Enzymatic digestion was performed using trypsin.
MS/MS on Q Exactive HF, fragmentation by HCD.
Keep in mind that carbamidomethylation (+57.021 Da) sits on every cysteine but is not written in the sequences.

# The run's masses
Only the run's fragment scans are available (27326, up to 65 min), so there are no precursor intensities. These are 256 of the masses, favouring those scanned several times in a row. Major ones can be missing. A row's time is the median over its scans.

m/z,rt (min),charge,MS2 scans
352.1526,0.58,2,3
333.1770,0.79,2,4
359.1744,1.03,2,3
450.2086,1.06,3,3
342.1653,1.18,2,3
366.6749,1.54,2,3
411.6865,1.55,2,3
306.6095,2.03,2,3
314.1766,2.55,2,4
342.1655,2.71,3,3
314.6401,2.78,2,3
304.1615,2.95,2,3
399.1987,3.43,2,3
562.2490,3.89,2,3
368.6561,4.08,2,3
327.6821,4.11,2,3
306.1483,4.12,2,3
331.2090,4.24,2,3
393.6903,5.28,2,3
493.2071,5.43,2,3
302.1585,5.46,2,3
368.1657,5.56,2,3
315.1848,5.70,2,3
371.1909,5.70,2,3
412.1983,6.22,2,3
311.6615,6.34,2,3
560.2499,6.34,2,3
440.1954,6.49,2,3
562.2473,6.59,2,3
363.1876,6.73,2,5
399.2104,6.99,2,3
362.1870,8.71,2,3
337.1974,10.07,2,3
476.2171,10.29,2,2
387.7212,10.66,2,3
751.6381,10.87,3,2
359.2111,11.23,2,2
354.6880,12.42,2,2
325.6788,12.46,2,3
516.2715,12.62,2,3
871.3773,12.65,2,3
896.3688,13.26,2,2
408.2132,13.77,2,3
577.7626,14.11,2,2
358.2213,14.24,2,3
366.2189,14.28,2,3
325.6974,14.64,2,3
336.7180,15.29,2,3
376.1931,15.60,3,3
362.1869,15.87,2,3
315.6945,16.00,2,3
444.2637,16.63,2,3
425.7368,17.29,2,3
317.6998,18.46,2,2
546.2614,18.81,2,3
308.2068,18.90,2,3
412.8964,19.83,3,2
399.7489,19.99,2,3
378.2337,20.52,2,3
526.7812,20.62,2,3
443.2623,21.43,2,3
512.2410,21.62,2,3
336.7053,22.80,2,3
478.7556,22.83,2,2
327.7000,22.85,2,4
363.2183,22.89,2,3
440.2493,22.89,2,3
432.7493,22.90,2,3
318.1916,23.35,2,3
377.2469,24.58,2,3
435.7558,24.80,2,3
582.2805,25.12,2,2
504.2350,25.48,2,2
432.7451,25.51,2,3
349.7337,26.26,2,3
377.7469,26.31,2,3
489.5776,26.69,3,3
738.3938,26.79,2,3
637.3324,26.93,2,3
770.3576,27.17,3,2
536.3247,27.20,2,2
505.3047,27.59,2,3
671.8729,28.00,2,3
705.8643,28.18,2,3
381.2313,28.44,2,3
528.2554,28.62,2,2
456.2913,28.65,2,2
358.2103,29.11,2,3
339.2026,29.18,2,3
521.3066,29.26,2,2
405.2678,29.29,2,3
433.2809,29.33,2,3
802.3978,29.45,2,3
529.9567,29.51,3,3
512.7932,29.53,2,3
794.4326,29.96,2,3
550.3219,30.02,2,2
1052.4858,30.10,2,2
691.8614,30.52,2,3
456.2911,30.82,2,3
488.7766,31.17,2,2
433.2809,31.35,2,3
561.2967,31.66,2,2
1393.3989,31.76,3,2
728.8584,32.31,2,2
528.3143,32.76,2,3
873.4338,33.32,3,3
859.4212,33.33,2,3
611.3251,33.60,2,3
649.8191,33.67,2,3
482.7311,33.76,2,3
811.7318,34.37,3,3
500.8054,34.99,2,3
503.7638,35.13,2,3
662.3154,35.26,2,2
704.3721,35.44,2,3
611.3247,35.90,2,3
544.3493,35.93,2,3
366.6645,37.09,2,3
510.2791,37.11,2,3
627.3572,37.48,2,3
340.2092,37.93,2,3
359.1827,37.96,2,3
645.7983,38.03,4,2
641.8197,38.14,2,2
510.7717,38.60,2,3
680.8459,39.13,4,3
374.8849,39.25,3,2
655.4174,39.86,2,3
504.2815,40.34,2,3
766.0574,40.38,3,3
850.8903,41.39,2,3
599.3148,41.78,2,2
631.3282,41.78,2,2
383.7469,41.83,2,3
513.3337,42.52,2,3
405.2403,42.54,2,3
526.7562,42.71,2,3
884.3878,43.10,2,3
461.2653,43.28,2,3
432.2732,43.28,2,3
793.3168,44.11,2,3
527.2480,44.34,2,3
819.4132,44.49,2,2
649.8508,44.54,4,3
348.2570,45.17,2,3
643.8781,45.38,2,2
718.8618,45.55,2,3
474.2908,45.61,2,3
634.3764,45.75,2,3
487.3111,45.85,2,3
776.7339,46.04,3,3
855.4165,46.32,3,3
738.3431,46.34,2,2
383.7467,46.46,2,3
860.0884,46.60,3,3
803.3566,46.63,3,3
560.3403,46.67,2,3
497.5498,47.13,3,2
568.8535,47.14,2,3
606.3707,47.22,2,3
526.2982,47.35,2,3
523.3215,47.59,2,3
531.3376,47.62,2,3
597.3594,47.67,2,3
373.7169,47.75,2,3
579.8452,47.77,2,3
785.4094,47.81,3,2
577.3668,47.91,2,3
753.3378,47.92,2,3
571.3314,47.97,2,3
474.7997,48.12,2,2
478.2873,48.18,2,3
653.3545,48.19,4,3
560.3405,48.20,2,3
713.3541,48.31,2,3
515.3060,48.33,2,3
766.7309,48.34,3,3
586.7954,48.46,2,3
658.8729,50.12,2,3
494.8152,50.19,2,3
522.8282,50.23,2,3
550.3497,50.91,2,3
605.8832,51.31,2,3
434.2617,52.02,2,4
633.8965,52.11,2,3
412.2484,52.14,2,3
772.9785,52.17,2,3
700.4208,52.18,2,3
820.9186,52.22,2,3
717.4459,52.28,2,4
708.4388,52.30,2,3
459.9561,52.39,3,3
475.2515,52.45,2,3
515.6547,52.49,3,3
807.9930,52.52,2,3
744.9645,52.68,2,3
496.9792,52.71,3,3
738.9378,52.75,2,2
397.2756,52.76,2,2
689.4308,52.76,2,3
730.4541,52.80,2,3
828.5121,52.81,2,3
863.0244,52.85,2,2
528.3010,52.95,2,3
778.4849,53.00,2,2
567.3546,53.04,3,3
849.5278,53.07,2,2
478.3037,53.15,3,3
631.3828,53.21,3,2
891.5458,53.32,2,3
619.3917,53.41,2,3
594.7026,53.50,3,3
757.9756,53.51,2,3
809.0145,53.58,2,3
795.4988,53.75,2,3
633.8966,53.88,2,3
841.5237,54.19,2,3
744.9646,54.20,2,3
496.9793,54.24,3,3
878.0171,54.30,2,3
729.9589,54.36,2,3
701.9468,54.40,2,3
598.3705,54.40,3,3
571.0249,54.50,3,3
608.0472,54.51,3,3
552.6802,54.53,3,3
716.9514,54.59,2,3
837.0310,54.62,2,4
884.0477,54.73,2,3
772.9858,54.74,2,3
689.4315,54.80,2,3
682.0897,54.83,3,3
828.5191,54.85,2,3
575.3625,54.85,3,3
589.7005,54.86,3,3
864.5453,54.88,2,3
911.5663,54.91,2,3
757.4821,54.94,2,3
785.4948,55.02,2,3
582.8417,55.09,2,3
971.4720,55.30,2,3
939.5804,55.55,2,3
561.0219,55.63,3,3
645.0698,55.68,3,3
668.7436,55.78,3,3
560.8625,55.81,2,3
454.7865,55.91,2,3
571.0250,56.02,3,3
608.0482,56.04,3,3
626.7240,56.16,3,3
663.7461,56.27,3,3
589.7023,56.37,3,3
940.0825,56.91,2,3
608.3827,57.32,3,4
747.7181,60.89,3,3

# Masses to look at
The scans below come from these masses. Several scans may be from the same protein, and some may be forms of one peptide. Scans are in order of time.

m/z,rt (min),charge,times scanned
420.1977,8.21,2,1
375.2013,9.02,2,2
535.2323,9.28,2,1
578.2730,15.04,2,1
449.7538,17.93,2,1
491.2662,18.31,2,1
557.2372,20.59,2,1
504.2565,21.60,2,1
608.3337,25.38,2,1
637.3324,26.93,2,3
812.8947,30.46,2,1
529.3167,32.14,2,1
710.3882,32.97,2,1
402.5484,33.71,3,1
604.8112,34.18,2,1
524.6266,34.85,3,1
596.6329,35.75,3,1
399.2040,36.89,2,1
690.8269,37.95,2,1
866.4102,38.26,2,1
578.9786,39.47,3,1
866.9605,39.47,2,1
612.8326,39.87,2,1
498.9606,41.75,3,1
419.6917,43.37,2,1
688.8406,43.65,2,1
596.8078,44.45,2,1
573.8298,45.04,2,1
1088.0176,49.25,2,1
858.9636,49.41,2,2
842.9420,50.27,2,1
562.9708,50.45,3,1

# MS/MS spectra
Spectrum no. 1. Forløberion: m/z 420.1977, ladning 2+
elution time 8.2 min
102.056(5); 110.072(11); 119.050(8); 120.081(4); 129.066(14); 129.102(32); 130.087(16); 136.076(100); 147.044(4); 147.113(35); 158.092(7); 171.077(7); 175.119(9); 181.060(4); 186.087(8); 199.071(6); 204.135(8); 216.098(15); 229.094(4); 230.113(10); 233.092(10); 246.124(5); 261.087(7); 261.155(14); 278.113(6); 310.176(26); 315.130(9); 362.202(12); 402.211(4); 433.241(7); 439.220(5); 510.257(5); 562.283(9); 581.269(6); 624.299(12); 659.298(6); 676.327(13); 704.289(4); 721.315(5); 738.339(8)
Putative peptide: TNNAEYK
Est. probability: 0.99
Not ruled out: n/a
Peak annotations:
- 102.056: imm. E
- 129.102: y1-H2O
- 130.087: y1-NH3
- 136.076: imm. Y
- 147.113: y1
- 158.092: int. NA-CO
- 186.087: int. NA
- 199.071: b2-NH3
- 216.098: b2
- 229.094: int. NN
- 310.176: y2
- 315.130: int. NAE
- 439.220: y3
- 510.257: y4
- 624.299: y5
- 721.315: y6-NH3
- 738.339: y6

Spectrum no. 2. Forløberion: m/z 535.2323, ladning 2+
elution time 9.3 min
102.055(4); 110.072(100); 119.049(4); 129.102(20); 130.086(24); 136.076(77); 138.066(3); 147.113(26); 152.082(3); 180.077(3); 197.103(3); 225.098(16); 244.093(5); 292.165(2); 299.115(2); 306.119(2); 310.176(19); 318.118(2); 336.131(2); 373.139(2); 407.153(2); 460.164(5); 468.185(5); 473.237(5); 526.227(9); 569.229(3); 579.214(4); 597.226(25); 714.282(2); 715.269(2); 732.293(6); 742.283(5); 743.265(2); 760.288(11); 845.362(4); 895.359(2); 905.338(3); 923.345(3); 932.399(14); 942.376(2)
Putative peptide: HSENEYYK
Est. probability: 0.99
Not ruled out: n/a
Peak annotations:
- 102.055: imm. E
- 110.072: imm. H
- 129.102: y1-H2O
- 130.086: y1-NH3
- 136.076: imm. Y
- 147.113: y1
- 197.103: a2
- 225.098: b2
- 244.093: int. EN
- 292.165: y2-H2O
- 299.115: b5 2+
- 310.176: y2
- 336.131: b3-H2O
- 407.153: int. NEY
- 460.164: int. SENE
- 468.185: b4
- 473.237: y3
- 526.227: precursor-H2O 2+
- 569.229: a5
- 579.214: b5-H2O
- 597.226: b5
- 732.293: a6
- 742.283: b6-H2O
- 743.265: b6-NH3
- 760.288: b6
- 845.362: y6
- 895.359: a7
- 905.338: b7-H2O
- 923.345: b7
- 932.399: y7

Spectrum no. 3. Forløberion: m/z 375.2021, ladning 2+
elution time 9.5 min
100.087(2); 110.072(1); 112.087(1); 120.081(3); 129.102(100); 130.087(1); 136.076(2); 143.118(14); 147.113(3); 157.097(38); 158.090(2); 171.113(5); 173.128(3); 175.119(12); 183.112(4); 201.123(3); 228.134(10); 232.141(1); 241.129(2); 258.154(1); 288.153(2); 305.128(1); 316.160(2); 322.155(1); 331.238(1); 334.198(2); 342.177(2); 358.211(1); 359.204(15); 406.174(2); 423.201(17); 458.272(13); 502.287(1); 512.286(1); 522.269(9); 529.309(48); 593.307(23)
Putative peptide: GVAVTM(+15.99)R
Est. probability: 0.99
Not ruled out: n/a
Peak annotations:
- 112.087: imm. R-NH3
- 129.102: a2
- 143.118: int. VA-CO
- 157.097: b2
- 158.090: y1-NH3
- 171.113: int. VA
- 173.128: int. VT-CO
- 175.119: y1
- 183.112: int. VT-H2O
- 201.123: int. VT
- 228.134: b3
- 258.154: y2-CH4SO
- 288.153: y5-H2O 2+
- 305.128: y2-NH3
- 322.155: y2
- 359.204: y3-CH4SO
- 406.174: y3-NH3
- 423.201: y3
- 458.272: y4-CH4SO
- 522.269: y4
- 529.309: y5-CH4SO
- 593.307: y5

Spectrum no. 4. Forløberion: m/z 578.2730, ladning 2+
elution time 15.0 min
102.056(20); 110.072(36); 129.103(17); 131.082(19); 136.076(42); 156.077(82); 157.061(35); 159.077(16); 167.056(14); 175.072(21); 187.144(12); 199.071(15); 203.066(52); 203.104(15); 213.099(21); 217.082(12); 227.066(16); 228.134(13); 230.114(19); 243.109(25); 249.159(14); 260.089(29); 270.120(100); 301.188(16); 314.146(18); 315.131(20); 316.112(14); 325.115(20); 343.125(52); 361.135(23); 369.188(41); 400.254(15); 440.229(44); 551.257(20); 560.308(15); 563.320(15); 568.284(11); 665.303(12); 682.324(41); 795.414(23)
Putative peptide: SDGTINQAVGGH
Est. probability: 0.99
Not ruled out: n/a
Peak annotations:
- 110.072: imm. H
- 131.082: int. GT-CO
- 156.077: y1
- 159.077: int. GT
- 175.072: a2
- 203.066: b2
- 213.099: y2
- 228.134: int. IN
- 243.109: int. NQ
- 260.089: b3
- 270.120: y3
- 314.146: int. NQA
- 343.125: b4-H2O
- 361.135: b4
- 369.188: y4
- 440.229: y5
- 551.257: y6-NH3
- 568.284: y6
- 665.303: y7-NH3
- 682.324: y7
- 795.414: y8

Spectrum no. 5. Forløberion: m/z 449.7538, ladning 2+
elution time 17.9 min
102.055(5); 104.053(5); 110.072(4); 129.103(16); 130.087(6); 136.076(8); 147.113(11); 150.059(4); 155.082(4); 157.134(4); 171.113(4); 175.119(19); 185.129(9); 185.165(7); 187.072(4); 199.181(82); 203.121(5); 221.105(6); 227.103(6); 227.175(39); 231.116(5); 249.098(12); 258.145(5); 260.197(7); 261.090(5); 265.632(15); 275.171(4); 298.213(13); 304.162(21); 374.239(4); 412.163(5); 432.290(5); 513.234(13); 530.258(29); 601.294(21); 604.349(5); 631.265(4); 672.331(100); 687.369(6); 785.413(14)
Putative peptide: LLAAPEER
Est. probability: 0.99
Not ruled out: n/a
Peak annotations:
- 102.055: imm. E
- 157.134: int. LA-CO
- 175.119: y1
- 185.129: int. LA
- 199.181: a2
- 227.103: int. PE
- 227.175: b2
- 265.632: y4 2+
- 298.213: b3
- 304.162: y2
- 513.234: y4-NH3
- 530.258: y4
- 601.294: y5
- 672.331: y6
- 785.413: y7

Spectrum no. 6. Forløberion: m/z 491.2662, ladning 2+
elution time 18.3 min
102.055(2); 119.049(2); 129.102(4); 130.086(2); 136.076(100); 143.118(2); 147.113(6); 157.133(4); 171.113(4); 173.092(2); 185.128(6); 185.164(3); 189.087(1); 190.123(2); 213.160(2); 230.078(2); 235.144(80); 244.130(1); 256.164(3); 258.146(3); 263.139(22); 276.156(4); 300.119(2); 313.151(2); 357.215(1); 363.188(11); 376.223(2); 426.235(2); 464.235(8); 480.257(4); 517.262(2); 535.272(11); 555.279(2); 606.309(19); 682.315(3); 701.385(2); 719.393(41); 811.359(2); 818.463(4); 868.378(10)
Putative peptide: YVLAATSEK
Est. probability: 0.99
Not ruled out: n/a
Peak annotations:
- 102.055: imm. E
- 129.102: y1-H2O
- 130.086: y1-NH3
- 136.076: imm. Y
- 147.113: y1
- 157.133: int. LA-CO
- 173.092: int. AT
- 185.128: int. LA
- 185.164: int. VL-CO
- 189.087: int. TS
- 213.160: int. VL
- 235.144: a2
- 244.130: int. AAT
- 256.164: int. LAA
- 258.146: y2-H2O
- 263.139: b2
- 276.156: y2
- 357.215: int. LAAT
- 363.188: y3
- 376.223: b3
- 464.235: y4
- 517.262: y5-H2O
- 535.272: y5
- 606.309: y6
- 701.385: y7-H2O
- 719.393: y7
- 818.463: y8

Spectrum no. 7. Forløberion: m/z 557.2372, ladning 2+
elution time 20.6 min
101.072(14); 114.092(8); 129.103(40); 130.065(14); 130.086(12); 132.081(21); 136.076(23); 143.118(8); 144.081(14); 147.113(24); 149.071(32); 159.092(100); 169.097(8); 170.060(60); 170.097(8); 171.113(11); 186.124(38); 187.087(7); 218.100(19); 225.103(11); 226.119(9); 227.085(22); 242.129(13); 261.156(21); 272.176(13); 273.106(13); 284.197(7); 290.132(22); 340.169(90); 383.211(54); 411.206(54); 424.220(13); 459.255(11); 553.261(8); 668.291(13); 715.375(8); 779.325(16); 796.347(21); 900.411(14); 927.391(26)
Putative peptide: WMQDEYNK
Est. probability: 0.99
Not ruled out: n/a
Peak annotations:
- 101.072: imm. Q
- 129.103: y1-H2O
- 130.086: y1-NH3
- 136.076: imm. Y
- 147.113: y1
- 159.092: imm. W
- 261.156: y2
- 290.132: a2
- 424.220: y3
- 553.261: y4
- 668.291: y5
- 779.325: y6-NH3
- 796.347: y6
- 927.391: y7

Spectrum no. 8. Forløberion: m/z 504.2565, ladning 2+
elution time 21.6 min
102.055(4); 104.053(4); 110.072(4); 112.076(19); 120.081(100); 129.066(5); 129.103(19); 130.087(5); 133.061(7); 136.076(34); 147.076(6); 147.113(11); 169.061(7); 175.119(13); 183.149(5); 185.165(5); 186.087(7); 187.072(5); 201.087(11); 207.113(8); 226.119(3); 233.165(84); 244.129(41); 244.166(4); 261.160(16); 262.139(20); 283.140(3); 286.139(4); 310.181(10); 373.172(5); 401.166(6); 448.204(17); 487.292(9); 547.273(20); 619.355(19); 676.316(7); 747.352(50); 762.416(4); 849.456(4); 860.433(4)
Putative peptide: FIAEVGEDK
Est. probability: 0.99
Not ruled out: n/a
Peak annotations:
- 102.055: imm. E
- 120.081: imm. F
- 129.103: y1-H2O
- 130.087: y1-NH3
- 147.113: y1
- 169.061: int. GE-H2O
- 187.072: int. GE
- 201.087: int. AE
- 233.165: a2
- 244.129: y2-H2O
- 261.160: b2
- 262.139: y2
- 286.139: int. EVG
- 373.172: y3-H2O
- 401.166: int. VGED
- 448.204: y4
- 547.273: y5
- 676.316: y6
- 747.352: y7
- 860.433: y8

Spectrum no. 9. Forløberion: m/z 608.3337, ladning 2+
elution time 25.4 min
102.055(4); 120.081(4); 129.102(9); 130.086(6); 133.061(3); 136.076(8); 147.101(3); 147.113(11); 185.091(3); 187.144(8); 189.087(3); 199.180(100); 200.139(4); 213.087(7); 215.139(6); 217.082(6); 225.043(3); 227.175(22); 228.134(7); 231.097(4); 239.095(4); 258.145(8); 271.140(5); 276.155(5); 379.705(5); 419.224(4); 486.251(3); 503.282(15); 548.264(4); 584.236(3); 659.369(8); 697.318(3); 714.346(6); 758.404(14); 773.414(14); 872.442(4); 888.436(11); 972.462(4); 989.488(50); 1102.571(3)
Putative peptide: LITDNGVNIEK
Est. probability: 0.99
Not ruled out: n/a
Peak annotations:
- 102.055: imm. E
- 129.102: y1-H2O
- 130.086: y1-NH3
- 147.113: y1
- 187.144: int. IT-CO
- 189.087: int. TD-CO
- 199.180: a2
- 200.139: int. NI-CO
- 215.139: int. IT
- 217.082: int. TD
- 227.175: b2
- 228.134: int. NI
- 258.145: y2-H2O
- 271.140: int. NGV
- 276.155: y2
- 486.251: y4-NH3
- 503.282: y4
- 659.369: y6
- 773.414: y7
- 888.436: y8
- 972.462: y9-NH3
- 989.488: y9
- 1102.571: y10
Probable second peptide in the scan: ETLNPLESGQK (2+, m/z 608.31): b2 231.097, y4 419.224, y5 548.264, y7 758.404, y8 872.442

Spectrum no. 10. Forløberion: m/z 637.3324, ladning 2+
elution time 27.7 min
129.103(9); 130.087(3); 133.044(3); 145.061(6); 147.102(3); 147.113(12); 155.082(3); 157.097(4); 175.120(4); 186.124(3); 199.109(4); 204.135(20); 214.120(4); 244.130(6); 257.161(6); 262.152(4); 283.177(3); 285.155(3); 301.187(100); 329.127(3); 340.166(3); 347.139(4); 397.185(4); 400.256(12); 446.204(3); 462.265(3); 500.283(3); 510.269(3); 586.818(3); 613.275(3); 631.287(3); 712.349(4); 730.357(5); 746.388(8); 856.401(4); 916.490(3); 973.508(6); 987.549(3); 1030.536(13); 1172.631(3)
Putative peptide: SGVGGGICSVVPGK
Est. probability: 0.99
Not ruled out: n/a
Peak annotations:
- 129.103: y1-H2O
- 130.087: y1-NH3
- 133.044: imm. C(cam)
- 145.061: b2
- 147.113: y1
- 155.082: int. PG
- 157.097: int. GV
- 186.124: y2-H2O
- 204.135: y2
- 214.120: int. GVG
- 244.130: b3
- 283.177: y3-H2O
- 285.155: int. GGGI
- 301.187: y3
- 329.127: int. CSV-H2O
- 340.166: b5-H2O
- 347.139: int. CSV
- 397.185: b6-H2O
- 400.256: y4
- 446.204: int. CSVV
- 510.269: b7-H2O
- 746.388: y7
- 856.401: b10-H2O
- 916.490: y9
- 973.508: y10
- 1030.536: y11

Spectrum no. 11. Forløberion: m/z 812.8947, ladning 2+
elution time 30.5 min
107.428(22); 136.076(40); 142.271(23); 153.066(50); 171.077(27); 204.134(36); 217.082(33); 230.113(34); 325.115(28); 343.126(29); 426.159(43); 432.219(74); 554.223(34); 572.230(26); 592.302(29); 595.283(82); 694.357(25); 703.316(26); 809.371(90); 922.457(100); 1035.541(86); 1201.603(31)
Putative peptide: ESGSTQIIDVYGGNGK
Est. probability: 0.99
Not ruled out: n/a
Peak annotations:
- 136.076: imm. Y
- 204.134: y2
- 217.082: b2
- 230.113: int. TQ
- 343.126: b4-H2O
- 432.219: y5
- 572.230: b6-H2O
- 595.283: y6
- 694.357: y7
- 703.316: b7
- 809.371: y8
- 922.457: y9
- 1035.541: y10

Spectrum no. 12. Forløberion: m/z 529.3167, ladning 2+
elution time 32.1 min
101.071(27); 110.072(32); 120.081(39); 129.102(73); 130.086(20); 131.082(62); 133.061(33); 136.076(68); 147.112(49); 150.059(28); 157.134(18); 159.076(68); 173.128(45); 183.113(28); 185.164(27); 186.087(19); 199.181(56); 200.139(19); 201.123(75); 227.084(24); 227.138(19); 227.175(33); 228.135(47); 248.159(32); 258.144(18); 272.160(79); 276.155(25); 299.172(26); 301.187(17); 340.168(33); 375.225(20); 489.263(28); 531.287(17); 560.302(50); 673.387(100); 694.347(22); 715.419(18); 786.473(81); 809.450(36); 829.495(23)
Putative peptide: SAILLANVEK
Est. probability: 0.99
Not ruled out: n/a
Peak annotations:
- 129.102: y1-H2O
- 130.086: y1-NH3
- 131.082: a2
- 147.112: y1
- 159.076: b2
- 258.144: y2-H2O
- 272.160: b3
- 276.155: y2
- 299.172: int. LAN
- 375.225: y3
- 489.263: y4
- 560.302: y5
- 673.387: y6
- 786.473: y7

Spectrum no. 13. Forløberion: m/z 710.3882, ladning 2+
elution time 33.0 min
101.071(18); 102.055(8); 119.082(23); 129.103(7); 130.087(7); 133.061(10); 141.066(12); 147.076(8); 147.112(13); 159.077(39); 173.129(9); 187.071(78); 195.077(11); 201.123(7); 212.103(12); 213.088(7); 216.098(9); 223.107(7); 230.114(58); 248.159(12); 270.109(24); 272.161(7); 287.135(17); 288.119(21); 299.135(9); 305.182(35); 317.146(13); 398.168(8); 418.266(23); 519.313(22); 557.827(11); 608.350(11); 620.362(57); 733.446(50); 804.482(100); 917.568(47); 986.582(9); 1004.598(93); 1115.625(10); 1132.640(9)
Putative peptide: GETQSLAITTLGTK
Est. probability: 0.99
Not ruled out: n/a
Peak annotations:
- 101.071: imm. Q
- 102.055: imm. E
- 129.103: y1-H2O
- 130.087: y1-NH3
- 147.112: y1
- 159.077: a2
- 173.129: int. SL-CO
- 187.071: b2
- 201.123: int. SL
- 212.103: int. TQ-H2O
- 216.098: int. QS
- 230.114: int. TQ
- 248.159: y2
- 270.109: b3-H2O
- 272.161: int. SLA
- 288.119: b3
- 299.135: int. TQS-H2O
- 305.182: y3
- 317.146: int. TQS
- 398.168: b4-H2O
- 418.266: y4
- 519.313: y5
- 557.827: y11-H2O 2+
- 608.350: y12-H2O 2+
- 620.362: y6
- 733.446: y7
- 804.482: y8
- 917.568: y9
- 986.582: y10-H2O
- 1004.598: y10
- 1115.625: y11-NH3

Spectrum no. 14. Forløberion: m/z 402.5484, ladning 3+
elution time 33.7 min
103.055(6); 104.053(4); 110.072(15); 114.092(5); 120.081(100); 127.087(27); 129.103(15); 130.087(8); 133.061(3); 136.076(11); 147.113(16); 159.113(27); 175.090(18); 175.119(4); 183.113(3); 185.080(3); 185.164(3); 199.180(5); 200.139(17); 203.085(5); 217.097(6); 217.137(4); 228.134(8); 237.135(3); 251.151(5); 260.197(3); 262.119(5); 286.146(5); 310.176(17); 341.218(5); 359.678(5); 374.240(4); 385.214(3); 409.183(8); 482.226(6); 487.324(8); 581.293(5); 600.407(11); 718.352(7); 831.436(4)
Putative peptide: FNIIHVGDYK
Est. probability: 0.99
Not ruled out: n/a
Peak annotations:
- 110.072: imm. H
- 120.081: imm. F
- 129.103: y1-H2O
- 130.087: y1-NH3
- 136.076: imm. Y
- 147.113: y1
- 200.139: int. NI-CO
- 228.134: int. NI
- 237.135: int. HV
- 251.151: int. IH
- 262.119: b2
- 310.176: y2
- 341.218: int. NII
- 359.678: y6 2+
- 409.183: int. HVGD
- 482.226: y4
- 581.293: y5
- 718.352: y6
- 831.436: y7

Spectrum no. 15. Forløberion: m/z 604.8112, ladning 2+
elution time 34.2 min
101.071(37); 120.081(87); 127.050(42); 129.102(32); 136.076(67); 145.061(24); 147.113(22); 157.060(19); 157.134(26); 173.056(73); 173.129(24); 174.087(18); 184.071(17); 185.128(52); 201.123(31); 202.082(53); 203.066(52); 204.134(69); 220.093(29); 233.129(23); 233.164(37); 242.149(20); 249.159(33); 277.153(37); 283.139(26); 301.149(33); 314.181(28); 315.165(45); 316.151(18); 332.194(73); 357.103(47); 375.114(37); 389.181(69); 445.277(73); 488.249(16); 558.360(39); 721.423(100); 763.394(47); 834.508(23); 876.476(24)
Putative peptide: GDSDIYILQGK
Est. probability: 0.99
Not ruled out: n/a
Peak annotations:
- 101.071: imm. Q
- 129.102: y1-H2O
- 136.076: imm. Y
- 145.061: a2
- 147.113: y1
- 173.056: b2
- 203.066: int. DS
- 204.134: y2
- 242.149: int. LQ
- 249.159: int. IY-CO
- 277.153: int. IY
- 314.181: y3-H2O
- 315.165: y3-NH3
- 316.151: int. SDI
- 332.194: y3
- 357.103: b4-H2O
- 375.114: b4
- 445.277: y4
- 558.360: y5
- 721.423: y6
- 834.508: y7

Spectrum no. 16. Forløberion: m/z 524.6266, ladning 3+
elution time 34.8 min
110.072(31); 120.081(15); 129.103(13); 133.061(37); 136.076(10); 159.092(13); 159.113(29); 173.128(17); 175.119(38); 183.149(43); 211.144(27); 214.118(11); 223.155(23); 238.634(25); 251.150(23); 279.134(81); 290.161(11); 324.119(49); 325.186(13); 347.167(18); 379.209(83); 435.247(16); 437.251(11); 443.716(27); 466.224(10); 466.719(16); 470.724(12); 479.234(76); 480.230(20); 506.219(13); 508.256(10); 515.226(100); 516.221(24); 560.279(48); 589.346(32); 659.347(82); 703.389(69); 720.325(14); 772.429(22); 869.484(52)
Putative peptide: HIGAPLNPIVNVGDR
Est. probability: 0.99
Not ruled out: n/a
Peak annotations:
- 110.072: imm. H
- 175.119: y1
- 183.149: int. PL-CO
- 211.144: int. PL
- 214.118: int. VN
- 223.155: a2
- 238.634: b5 2+
- 251.150: b2
- 290.161: b3-H2O
- 325.186: int. PLN
- 347.167: y3
- 379.209: b4
- 435.247: y8 2+
- 560.279: y5
- 589.346: b6
- 659.347: y6
- 703.389: b7
- 772.429: y7
- 869.484: y8

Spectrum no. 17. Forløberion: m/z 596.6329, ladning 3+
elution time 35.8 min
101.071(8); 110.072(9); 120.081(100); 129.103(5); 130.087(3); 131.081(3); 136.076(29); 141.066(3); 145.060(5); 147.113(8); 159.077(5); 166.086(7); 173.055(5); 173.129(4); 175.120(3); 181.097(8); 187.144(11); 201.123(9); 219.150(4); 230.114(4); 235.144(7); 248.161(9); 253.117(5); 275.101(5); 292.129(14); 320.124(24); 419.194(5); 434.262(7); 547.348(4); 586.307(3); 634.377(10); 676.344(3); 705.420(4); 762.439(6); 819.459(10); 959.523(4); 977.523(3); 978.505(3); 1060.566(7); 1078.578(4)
Putative peptide: DGFVYQTGTGGASLSVTK
Est. probability: 0.99
Not ruled out: n/a
Peak annotations:
- 101.071: imm. Q
- 120.081: imm. F
- 129.103: y1-H2O
- 130.087: y1-NH3
- 131.081: int. TG-CO
- 136.076: imm. Y
- 141.066: int. TG-H2O
- 145.060: a2
- 147.113: y1
- 159.077: int. TG
- 173.055: b2
- 173.129: int. SL-CO
- 201.123: int. SL
- 230.114: int. QT
- 248.161: y2
- 292.129: a3
- 320.124: b3
- 419.194: b4
- 434.262: y4
- 547.348: y5
- 634.377: y6
- 676.344: y14-H2O 2+
- 705.420: y7
- 762.439: y8
- 819.459: y9
- 959.523: y11-H2O
- 977.523: y11
- 1060.566: y12-H2O
- 1078.578: y12

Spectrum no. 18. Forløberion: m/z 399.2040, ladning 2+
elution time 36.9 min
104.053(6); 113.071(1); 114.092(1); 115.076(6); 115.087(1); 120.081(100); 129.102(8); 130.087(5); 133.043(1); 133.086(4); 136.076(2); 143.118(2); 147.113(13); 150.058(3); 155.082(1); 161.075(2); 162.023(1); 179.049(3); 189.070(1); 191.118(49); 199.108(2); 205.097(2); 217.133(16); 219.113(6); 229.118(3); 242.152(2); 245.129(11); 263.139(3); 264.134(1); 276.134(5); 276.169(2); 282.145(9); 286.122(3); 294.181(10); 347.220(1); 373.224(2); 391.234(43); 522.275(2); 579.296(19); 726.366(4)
Putative peptide: AFGMPFK
Est. probability: 0.99
Not ruled out: n/a
Peak annotations:
- 104.053: imm. M
- 120.081: imm. F
- 129.102: y1-H2O
- 130.087: y1-NH3
- 147.113: y1
- 161.075: int. GM-CO
- 189.070: int. GM
- 191.118: a2
- 205.097: int. FG
- 217.133: int. PF-CO
- 219.113: b2
- 245.129: int. PF
- 276.134: b3
- 276.169: y2-H2O
- 286.122: int. GMP
- 294.181: y2
- 373.224: y3-H2O
- 391.234: y3
- 522.275: y4
- 579.296: y5
- 726.366: y6

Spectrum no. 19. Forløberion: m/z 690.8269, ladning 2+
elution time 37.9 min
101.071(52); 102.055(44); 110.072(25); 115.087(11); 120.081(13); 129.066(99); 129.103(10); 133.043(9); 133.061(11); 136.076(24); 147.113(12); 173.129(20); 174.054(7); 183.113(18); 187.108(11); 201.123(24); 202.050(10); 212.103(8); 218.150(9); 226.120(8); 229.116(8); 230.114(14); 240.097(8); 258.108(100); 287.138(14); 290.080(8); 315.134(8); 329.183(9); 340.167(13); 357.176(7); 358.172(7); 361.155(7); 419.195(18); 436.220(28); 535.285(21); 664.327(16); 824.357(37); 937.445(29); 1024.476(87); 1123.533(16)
Putative peptide: GAEVSLCEVW(+31.99)AK
Est. probability: 0.90
Not ruled out: n/a
Peak annotations:
- 101.071: a2
- 102.055: imm. E
- 129.066: b2
- 129.103: y1-H2O
- 133.043: imm. C(cam)
- 147.113: y1
- 187.108: int. VS
- 201.123: y2-NH3
- 218.150: y2
- 229.116: int. EV
- 230.114: a3
- 240.097: b3-H2O
- 258.108: b3
- 290.080: int. CE
- 329.183: a4
- 357.176: b4
- 361.155: int. SLC
- 419.195: y3-NH3
- 436.220: y3
- 535.285: y4
- 664.327: y5
- 824.357: y6
- 937.445: y7
- 1024.476: y8
- 1123.533: y9

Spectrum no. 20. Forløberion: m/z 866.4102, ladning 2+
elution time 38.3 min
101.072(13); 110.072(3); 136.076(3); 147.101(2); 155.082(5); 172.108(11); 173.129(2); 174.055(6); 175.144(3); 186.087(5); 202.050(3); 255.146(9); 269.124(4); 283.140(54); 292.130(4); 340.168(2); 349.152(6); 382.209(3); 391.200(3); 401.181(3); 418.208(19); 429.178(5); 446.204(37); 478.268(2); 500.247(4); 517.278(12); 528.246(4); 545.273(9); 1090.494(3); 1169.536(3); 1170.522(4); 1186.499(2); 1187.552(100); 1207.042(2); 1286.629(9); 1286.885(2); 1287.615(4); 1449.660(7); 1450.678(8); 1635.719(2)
Putative peptide: PGQYVPGNMYFTTTR
Est. probability: 0.90
Not ruled out: n/a
Peak annotations:
- 101.072: imm. Q
- 136.076: imm. Y
- 155.082: b2
- 186.087: int. GQ
- 255.146: a3
- 269.124: int. PGN
- 283.140: b3
- 292.130: int. QY
- 349.152: int. GQY
- 391.200: int. QYV
- 418.208: a4
- 429.178: b4-NH3
- 446.204: b4
- 478.268: y4
- 517.278: a5
- 528.246: b5-NH3
- 545.273: b5
- 1090.494: y9
- 1169.536: y10-H2O
- 1170.522: y10-NH3
- 1187.552: y10
- 1286.629: y11

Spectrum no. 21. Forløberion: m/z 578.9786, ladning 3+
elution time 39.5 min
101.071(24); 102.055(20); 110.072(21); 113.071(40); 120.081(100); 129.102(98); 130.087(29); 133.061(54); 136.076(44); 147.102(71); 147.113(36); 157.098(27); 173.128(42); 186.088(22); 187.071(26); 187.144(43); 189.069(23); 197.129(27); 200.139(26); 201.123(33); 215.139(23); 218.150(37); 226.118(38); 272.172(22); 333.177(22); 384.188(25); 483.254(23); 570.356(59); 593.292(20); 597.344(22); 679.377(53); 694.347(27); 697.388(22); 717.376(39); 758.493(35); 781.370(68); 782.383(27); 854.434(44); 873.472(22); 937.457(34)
Putative peptide: VPQSALTVGVSTIM(+15.99)DAK as its M+2 isotope
Est. probability: 0.99
Not ruled out: n/a
Peak annotations:
- 101.071: imm. Q
- 129.102: y1-H2O
- 130.087: y1-NH3
- 147.113: y1
- 197.129: b2
- 200.139: y2-H2O
- 201.123: y2-NH3
- 218.150: y2
- 333.177: y3
- 384.188: int. PQSA
- 483.254: b5
- 593.292: y5
- 679.377: b7-H2O
- 694.347: y6
- 697.388: b7
- 717.376: y7-CH4SO
- 781.370: y7
- 873.472: y9-CH4SO
- 937.457: y9

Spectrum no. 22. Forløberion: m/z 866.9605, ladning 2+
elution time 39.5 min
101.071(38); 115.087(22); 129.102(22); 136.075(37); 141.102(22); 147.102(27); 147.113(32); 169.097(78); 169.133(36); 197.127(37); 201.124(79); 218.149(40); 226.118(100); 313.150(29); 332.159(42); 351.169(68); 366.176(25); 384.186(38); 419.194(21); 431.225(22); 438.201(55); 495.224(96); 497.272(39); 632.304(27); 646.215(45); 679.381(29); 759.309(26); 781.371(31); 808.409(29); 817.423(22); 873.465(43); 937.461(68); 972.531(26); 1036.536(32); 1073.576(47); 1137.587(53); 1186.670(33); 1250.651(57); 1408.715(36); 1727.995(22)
Putative peptide: VPQSALTVGVSTIM(+15.99)DAK
Est. probability: 0.99
Not ruled out: n/a
Peak annotations:
- 101.071: imm. Q
- 129.102: y1-H2O
- 147.113: y1
- 169.133: a2
- 197.127: b2
- 201.124: y2-NH3
- 218.149: y2
- 313.150: int. PQS
- 384.186: int. PQSA
- 497.272: int. PQSAL
- 679.381: b7-H2O
- 781.371: y7
- 808.409: y16-H2O 2+
- 817.423: y16 2+
- 873.465: y9-CH4SO
- 937.461: y9
- 972.531: y10-CH4SO
- 1036.536: y10
- 1073.576: y11-CH4SO
- 1137.587: y11
- 1250.651: y12
- 1408.715: y14

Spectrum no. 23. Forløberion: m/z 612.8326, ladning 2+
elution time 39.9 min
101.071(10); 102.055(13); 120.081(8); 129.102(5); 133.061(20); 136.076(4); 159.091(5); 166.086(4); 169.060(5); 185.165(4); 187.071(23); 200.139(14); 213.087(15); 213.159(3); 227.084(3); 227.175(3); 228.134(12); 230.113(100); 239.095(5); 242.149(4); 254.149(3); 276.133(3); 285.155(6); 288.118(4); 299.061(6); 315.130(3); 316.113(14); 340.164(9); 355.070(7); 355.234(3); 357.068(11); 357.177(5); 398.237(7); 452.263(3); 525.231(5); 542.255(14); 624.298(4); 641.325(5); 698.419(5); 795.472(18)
Putative peptide: NLENAVILQPN
Est. probability: 0.99
Not ruled out: n/a
Peak annotations:
- 101.071: imm. Q
- 102.055: imm. E
- 133.061: y1
- 185.165: int. VI-CO
- 200.139: a2
- 213.087: y2-NH3
- 213.159: int. VI
- 227.175: int. IL
- 228.134: b2
- 230.113: y2
- 242.149: int. LQ
- 285.155: int. NAV
- 315.130: int. ENA
- 340.164: y3-H2O
- 355.234: int. ILQ
- 357.177: b3
- 398.237: int. NAVI
- 525.231: b5-NH3
- 542.255: b5
- 624.298: b6-NH3
- 641.325: b6

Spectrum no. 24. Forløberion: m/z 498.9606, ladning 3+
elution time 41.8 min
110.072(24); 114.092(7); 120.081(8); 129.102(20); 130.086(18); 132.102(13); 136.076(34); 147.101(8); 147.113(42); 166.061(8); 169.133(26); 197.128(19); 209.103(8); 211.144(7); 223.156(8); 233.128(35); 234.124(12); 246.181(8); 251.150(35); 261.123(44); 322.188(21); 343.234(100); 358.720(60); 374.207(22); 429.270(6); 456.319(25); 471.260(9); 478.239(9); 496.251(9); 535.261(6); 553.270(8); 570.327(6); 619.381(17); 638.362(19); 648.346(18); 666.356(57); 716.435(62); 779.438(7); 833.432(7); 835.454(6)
Putative peptide: LHASSLGLPYLPVK
Est. probability: 0.98
Not ruled out: n/a
Peak annotations:
- 110.072: imm. H
- 129.102: y1-H2O
- 130.086: y1-NH3
- 136.076: imm. Y
- 147.113: y1
- 169.133: int. PV-CO
- 197.128: int. PV
- 209.103: int. HA
- 211.144: int. LP
- 223.156: a2
- 233.128: int. PY-CO
- 246.181: y2
- 251.150: b2
- 261.123: int. PY
- 322.188: b3
- 343.234: y3
- 358.720: y6 2+
- 374.207: int. LPY
- 456.319: y4
- 471.260: int. PYLP
- 478.239: b5-H2O
- 496.251: b5
- 570.327: int. PYLPV
- 619.381: y5
- 638.362: a7
- 648.346: b7-H2O
- 666.356: b7
- 716.435: y6
- 779.438: b8

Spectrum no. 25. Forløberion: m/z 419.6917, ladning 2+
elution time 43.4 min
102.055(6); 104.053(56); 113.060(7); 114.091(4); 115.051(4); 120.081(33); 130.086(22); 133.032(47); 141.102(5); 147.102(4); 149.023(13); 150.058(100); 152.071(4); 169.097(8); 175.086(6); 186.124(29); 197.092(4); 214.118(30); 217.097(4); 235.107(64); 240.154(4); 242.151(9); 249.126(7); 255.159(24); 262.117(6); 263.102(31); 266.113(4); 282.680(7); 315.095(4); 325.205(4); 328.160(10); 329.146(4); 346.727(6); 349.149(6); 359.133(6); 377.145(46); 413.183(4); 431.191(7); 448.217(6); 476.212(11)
Putative peptide: DFNVNVM
Est. probability: 0.95
Not ruled out: n/a
Peak annotations:
- 104.053: imm. M
- 120.081: imm. F
- 150.058: y1
- 186.124: int. NV-CO
- 214.118: int. NV
- 235.107: a2
- 249.126: y2
- 262.117: int. FN
- 263.102: b2
- 328.160: int. NVN
- 349.149: a3
- 359.133: b3-H2O
- 377.145: b3
- 448.217: a4
- 476.212: b4

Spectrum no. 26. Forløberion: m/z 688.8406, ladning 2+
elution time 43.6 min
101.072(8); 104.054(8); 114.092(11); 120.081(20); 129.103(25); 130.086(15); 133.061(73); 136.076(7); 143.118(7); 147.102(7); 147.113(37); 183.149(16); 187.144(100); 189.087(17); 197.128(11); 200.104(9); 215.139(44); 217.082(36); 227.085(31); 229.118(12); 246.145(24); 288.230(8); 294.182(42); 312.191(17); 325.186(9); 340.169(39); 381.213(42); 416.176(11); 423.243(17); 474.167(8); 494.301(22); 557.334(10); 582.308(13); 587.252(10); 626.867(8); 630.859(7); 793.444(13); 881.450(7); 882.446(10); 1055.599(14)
Putative peptide: SESGMITNPITLN
Est. probability: 0.80
Not ruled out: none of these - 0.20
Peak annotations:
- 104.054: imm. M
- 133.061: y1
- 189.087: a2
- 217.082: b2
- 229.118: y2-NH3
- 246.145: y2
- 294.182: int. PIT-H2O
- 312.191: int. PIT
- 325.186: int. NPI
- 474.167: b5-H2O
- 557.334: y5
- 587.252: b6-H2O

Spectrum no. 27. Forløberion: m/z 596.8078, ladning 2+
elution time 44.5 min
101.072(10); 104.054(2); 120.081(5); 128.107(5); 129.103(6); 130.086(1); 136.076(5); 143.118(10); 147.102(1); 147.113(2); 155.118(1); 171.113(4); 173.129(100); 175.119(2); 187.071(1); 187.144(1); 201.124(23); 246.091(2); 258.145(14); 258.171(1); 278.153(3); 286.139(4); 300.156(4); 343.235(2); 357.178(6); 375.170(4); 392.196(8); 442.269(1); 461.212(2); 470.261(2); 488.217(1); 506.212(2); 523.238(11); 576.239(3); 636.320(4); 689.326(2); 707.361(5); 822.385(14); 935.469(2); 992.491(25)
Putative peptide: TVGIDAIMNMK
Est. probability: 0.99
Not ruled out: n/a
Peak annotations:
- 104.054: imm. M
- 129.103: y1-H2O
- 130.086: y1-NH3
- 143.118: int. GI-CO
- 147.113: y1
- 171.113: int. GI
- 173.129: a2
- 187.071: int. DA
- 201.124: b2
- 246.091: int. MN
- 258.145: b3
- 278.153: y2
- 286.139: int. GID
- 300.156: int. IDA
- 357.178: int. GIDA
- 375.170: y3-NH3
- 392.196: y3
- 506.212: y4-NH3
- 523.238: y4
- 636.320: y5
- 707.361: y6
- 822.385: y7
- 935.469: y8
- 992.491: y9

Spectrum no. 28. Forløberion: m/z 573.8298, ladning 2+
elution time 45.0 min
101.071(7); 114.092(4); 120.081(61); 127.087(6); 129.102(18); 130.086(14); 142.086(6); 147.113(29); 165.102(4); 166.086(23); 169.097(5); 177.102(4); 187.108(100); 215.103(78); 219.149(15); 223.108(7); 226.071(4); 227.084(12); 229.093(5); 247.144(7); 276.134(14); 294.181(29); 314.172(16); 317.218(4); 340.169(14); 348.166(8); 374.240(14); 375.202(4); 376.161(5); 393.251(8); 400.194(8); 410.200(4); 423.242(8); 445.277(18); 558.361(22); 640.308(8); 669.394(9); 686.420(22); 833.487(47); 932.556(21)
Putative peptide: DVVFQLAGGIK
Est. probability: 0.99
Not ruled out: n/a
Peak annotations:
- 101.071: imm. Q
- 120.081: imm. F
- 129.102: y1-H2O
- 130.086: y1-NH3
- 147.113: y1
- 187.108: a2
- 215.103: b2
- 219.149: int. VF-CO
- 247.144: int. VF
- 276.134: int. FQ
- 314.172: b3
- 317.218: y3
- 374.240: y4
- 375.202: int. VFQ
- 445.277: y5
- 558.361: y6
- 669.394: y7-NH3
- 686.420: y7
- 833.487: y8
- 932.556: y9

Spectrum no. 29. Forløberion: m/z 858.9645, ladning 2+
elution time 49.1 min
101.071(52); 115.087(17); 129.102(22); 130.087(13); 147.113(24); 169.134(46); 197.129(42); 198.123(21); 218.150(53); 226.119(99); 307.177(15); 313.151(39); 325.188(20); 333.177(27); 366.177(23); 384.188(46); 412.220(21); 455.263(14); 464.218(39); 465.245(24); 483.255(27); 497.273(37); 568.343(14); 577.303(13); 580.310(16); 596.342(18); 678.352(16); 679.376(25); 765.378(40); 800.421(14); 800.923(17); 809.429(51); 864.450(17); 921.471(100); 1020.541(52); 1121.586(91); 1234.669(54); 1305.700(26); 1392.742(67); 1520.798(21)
Relative to scan 22, the neutral mass is about 15.99 Da lighter. The peaks in common include that scan's b2, y1 and y2. Moved by the same mass: scan 22's y7 to 765.378, y9 to 921.471, y10 to 1020.541, y11 to 1121.586, y12 to 1234.669.
Putative peptide: VPQSALTVGVSTIMDAK
Est. probability: 0.99
Not ruled out: n/a
Peak annotations:
- 101.071: imm. Q
- 129.102: y1-H2O
- 130.087: y1-NH3
- 147.113: y1
- 169.134: a2
- 197.129: b2
- 198.123: int. PQ-CO
- 218.150: y2
- 226.119: int. PQ
- 307.177: b3-H2O
- 313.151: int. PQS
- 325.188: b3
- 333.177: y3
- 384.188: int. PQSA
- 412.220: b4
- 455.263: a5
- 464.218: y4
- 465.245: b5-H2O
- 483.255: b5
- 497.273: int. PQSAL
- 568.343: a6
- 577.303: y5
- 596.342: b6
- 678.352: y6
- 679.376: b7-H2O
- 765.378: y7
- 800.421: y16-H2O 2+
- 800.923: y16-NH3 2+
- 809.429: y16 2+
- 864.450: y8
- 921.471: y9
- 1020.541: y10
- 1121.586: y11
- 1234.669: y12
- 1305.700: y13
- 1392.742: y14
- 1520.798: y15

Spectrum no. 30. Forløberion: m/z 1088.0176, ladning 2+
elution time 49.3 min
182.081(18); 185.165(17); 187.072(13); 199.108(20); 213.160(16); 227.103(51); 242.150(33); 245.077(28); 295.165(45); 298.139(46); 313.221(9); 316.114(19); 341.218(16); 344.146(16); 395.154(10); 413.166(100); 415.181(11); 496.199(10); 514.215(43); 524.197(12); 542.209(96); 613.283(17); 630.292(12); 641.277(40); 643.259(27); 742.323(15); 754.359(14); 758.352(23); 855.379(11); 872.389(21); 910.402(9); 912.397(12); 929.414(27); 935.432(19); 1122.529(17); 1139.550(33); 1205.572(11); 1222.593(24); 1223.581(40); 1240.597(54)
Putative peptide: AGIVCEGANGPITPEADEVLY
Est. probability: 0.99
Not ruled out: n/a
Peak annotations:
- 182.081: y1
- 242.150: b3
- 295.165: y2
- 298.139: int. PEA
- 313.221: a4
- 316.114: int. EAD
- 341.218: b4
- 344.146: int. DEV
- 413.166: int. PEAD
- 415.181: int. ADEV
- 542.209: int. PEADE
- 630.292: b6
- 641.277: int. PEADEV
- 758.352: b8
- 872.389: b9
- 929.414: b10
- 935.432: y8
- 1122.529: b12-NH3
- 1139.550: b12
- 1222.593: b13-H2O
- 1223.581: b13-NH3
- 1240.597: b13

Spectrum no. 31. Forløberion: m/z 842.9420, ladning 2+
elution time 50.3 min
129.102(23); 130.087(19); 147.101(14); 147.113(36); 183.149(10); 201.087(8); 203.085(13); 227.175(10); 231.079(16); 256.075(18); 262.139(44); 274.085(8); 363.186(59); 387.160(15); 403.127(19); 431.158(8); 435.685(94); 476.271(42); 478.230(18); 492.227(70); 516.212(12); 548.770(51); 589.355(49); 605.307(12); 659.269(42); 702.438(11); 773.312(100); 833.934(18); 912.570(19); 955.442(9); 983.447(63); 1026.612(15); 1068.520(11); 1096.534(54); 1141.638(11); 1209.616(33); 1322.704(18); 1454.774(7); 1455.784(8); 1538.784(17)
Putative peptide: M(+15.99)T(-18.01)AELDNPLILLTDK
Est. probability: 0.80
Not ruled out: M(+15.99)TAE(-18.01)LDNPLILLTDK - 0.10
The site of the modification is ambiguous.
Peak annotations under the best match:
- 129.102: y1-H2O
- 130.087: y1-NH3
- 147.113: y1
- 201.087: int. AE
- 203.085: a2
- 227.175: int. LI
- 231.079: b2
- 262.139: y2
- 363.186: y3
- 431.158: b4
- 476.271: y4
- 589.355: y5
- 659.269: b6
- 702.438: y6
- 773.312: b7
- 833.934: precursor-H2O 2+
- 912.570: y8
- 983.447: b9
- 1026.612: y9
- 1096.534: b10
- 1141.638: y10
- 1209.616: b11
- 1322.704: b12
- 1538.784: b14

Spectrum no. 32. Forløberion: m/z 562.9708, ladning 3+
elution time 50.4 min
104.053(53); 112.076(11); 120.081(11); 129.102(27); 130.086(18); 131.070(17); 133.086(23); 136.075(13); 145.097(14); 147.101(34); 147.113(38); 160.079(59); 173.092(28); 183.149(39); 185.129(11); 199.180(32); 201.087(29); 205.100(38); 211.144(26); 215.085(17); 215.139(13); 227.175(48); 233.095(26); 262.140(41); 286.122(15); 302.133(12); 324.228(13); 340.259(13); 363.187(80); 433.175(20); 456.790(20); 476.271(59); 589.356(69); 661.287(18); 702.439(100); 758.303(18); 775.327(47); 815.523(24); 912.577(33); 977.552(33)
Putative peptide: MTAELDNPLILLTDK
Est. probability: 0.99
Not ruled out: n/a
Peak annotations:
- 104.053: imm. M
- 129.102: y1-H2O
- 130.086: y1-NH3
- 147.113: y1
- 173.092: y3-H2O 2+
- 183.149: int. PL-CO
- 199.180: int. LI-CO
- 201.087: int. AE
- 205.100: a2
- 211.144: int. PL
- 215.085: b2-H2O
- 215.139: int. LT
- 227.175: int. LI
- 233.095: b2
- 262.140: y2
- 286.122: b3-H2O
- 302.133: int. TAE
- 324.228: int. PLI
- 340.259: int. LIL
- 363.187: y3
- 433.175: b4
- 456.790: y8 2+
- 476.271: y4
- 589.356: y5
- 661.287: b6
- 702.439: y6
- 758.303: b7-NH3
- 775.327: b7
- 815.523: y7
- 912.577: y8

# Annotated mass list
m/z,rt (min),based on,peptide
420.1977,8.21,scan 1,TNNAEYK
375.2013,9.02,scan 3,GVAVTM(+15.99)R
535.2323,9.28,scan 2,HSENEYYK
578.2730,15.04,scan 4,SDGTINQAVGGH
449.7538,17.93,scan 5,LLAAPEER
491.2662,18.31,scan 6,YVLAATSEK
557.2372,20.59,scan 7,WMQDEYNK
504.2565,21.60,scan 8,FIAEVGEDK
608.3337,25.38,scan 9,LITDNGVNIEK
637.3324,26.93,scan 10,SGVGGGICSVVPGK
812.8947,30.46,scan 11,ESGSTQIIDVYGGNGK
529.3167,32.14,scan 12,SAILLANVEK
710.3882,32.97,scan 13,GETQSLAITTLGTK
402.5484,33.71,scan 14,FNIIHVGDYK
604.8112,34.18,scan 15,GDSDIYILQGK
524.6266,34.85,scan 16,HIGAPLNPIVNVGDR
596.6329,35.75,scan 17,DGFVYQTGTGGASLSVTK
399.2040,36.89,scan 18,AFGMPFK
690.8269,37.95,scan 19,GAEVSLCEVW(+31.99)AK
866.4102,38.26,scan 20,PGQYVPGNMYFTTTR
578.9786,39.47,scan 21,VPQSALTVGVSTIM(+15.99)DAK as its M+2 isotope
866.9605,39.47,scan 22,VPQSALTVGVSTIM(+15.99)DAK
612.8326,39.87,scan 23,NLENAVILQPN
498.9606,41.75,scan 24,LHASSLGLPYLPVK
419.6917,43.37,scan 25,DFNVNVM
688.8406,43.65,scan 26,SESGMITNPITLN (uncertain)
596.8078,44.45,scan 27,TVGIDAIMNMK
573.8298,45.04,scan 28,DVVFQLAGGIK
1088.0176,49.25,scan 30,AGIVCEGANGPITPEADEVLY
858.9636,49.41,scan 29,VPQSALTVGVSTIMDAK
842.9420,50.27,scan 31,M(+15.99)T(-18.01)AELDNPLILLTDK (site uncertain)
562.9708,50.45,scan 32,MTAELDNPLILLTDK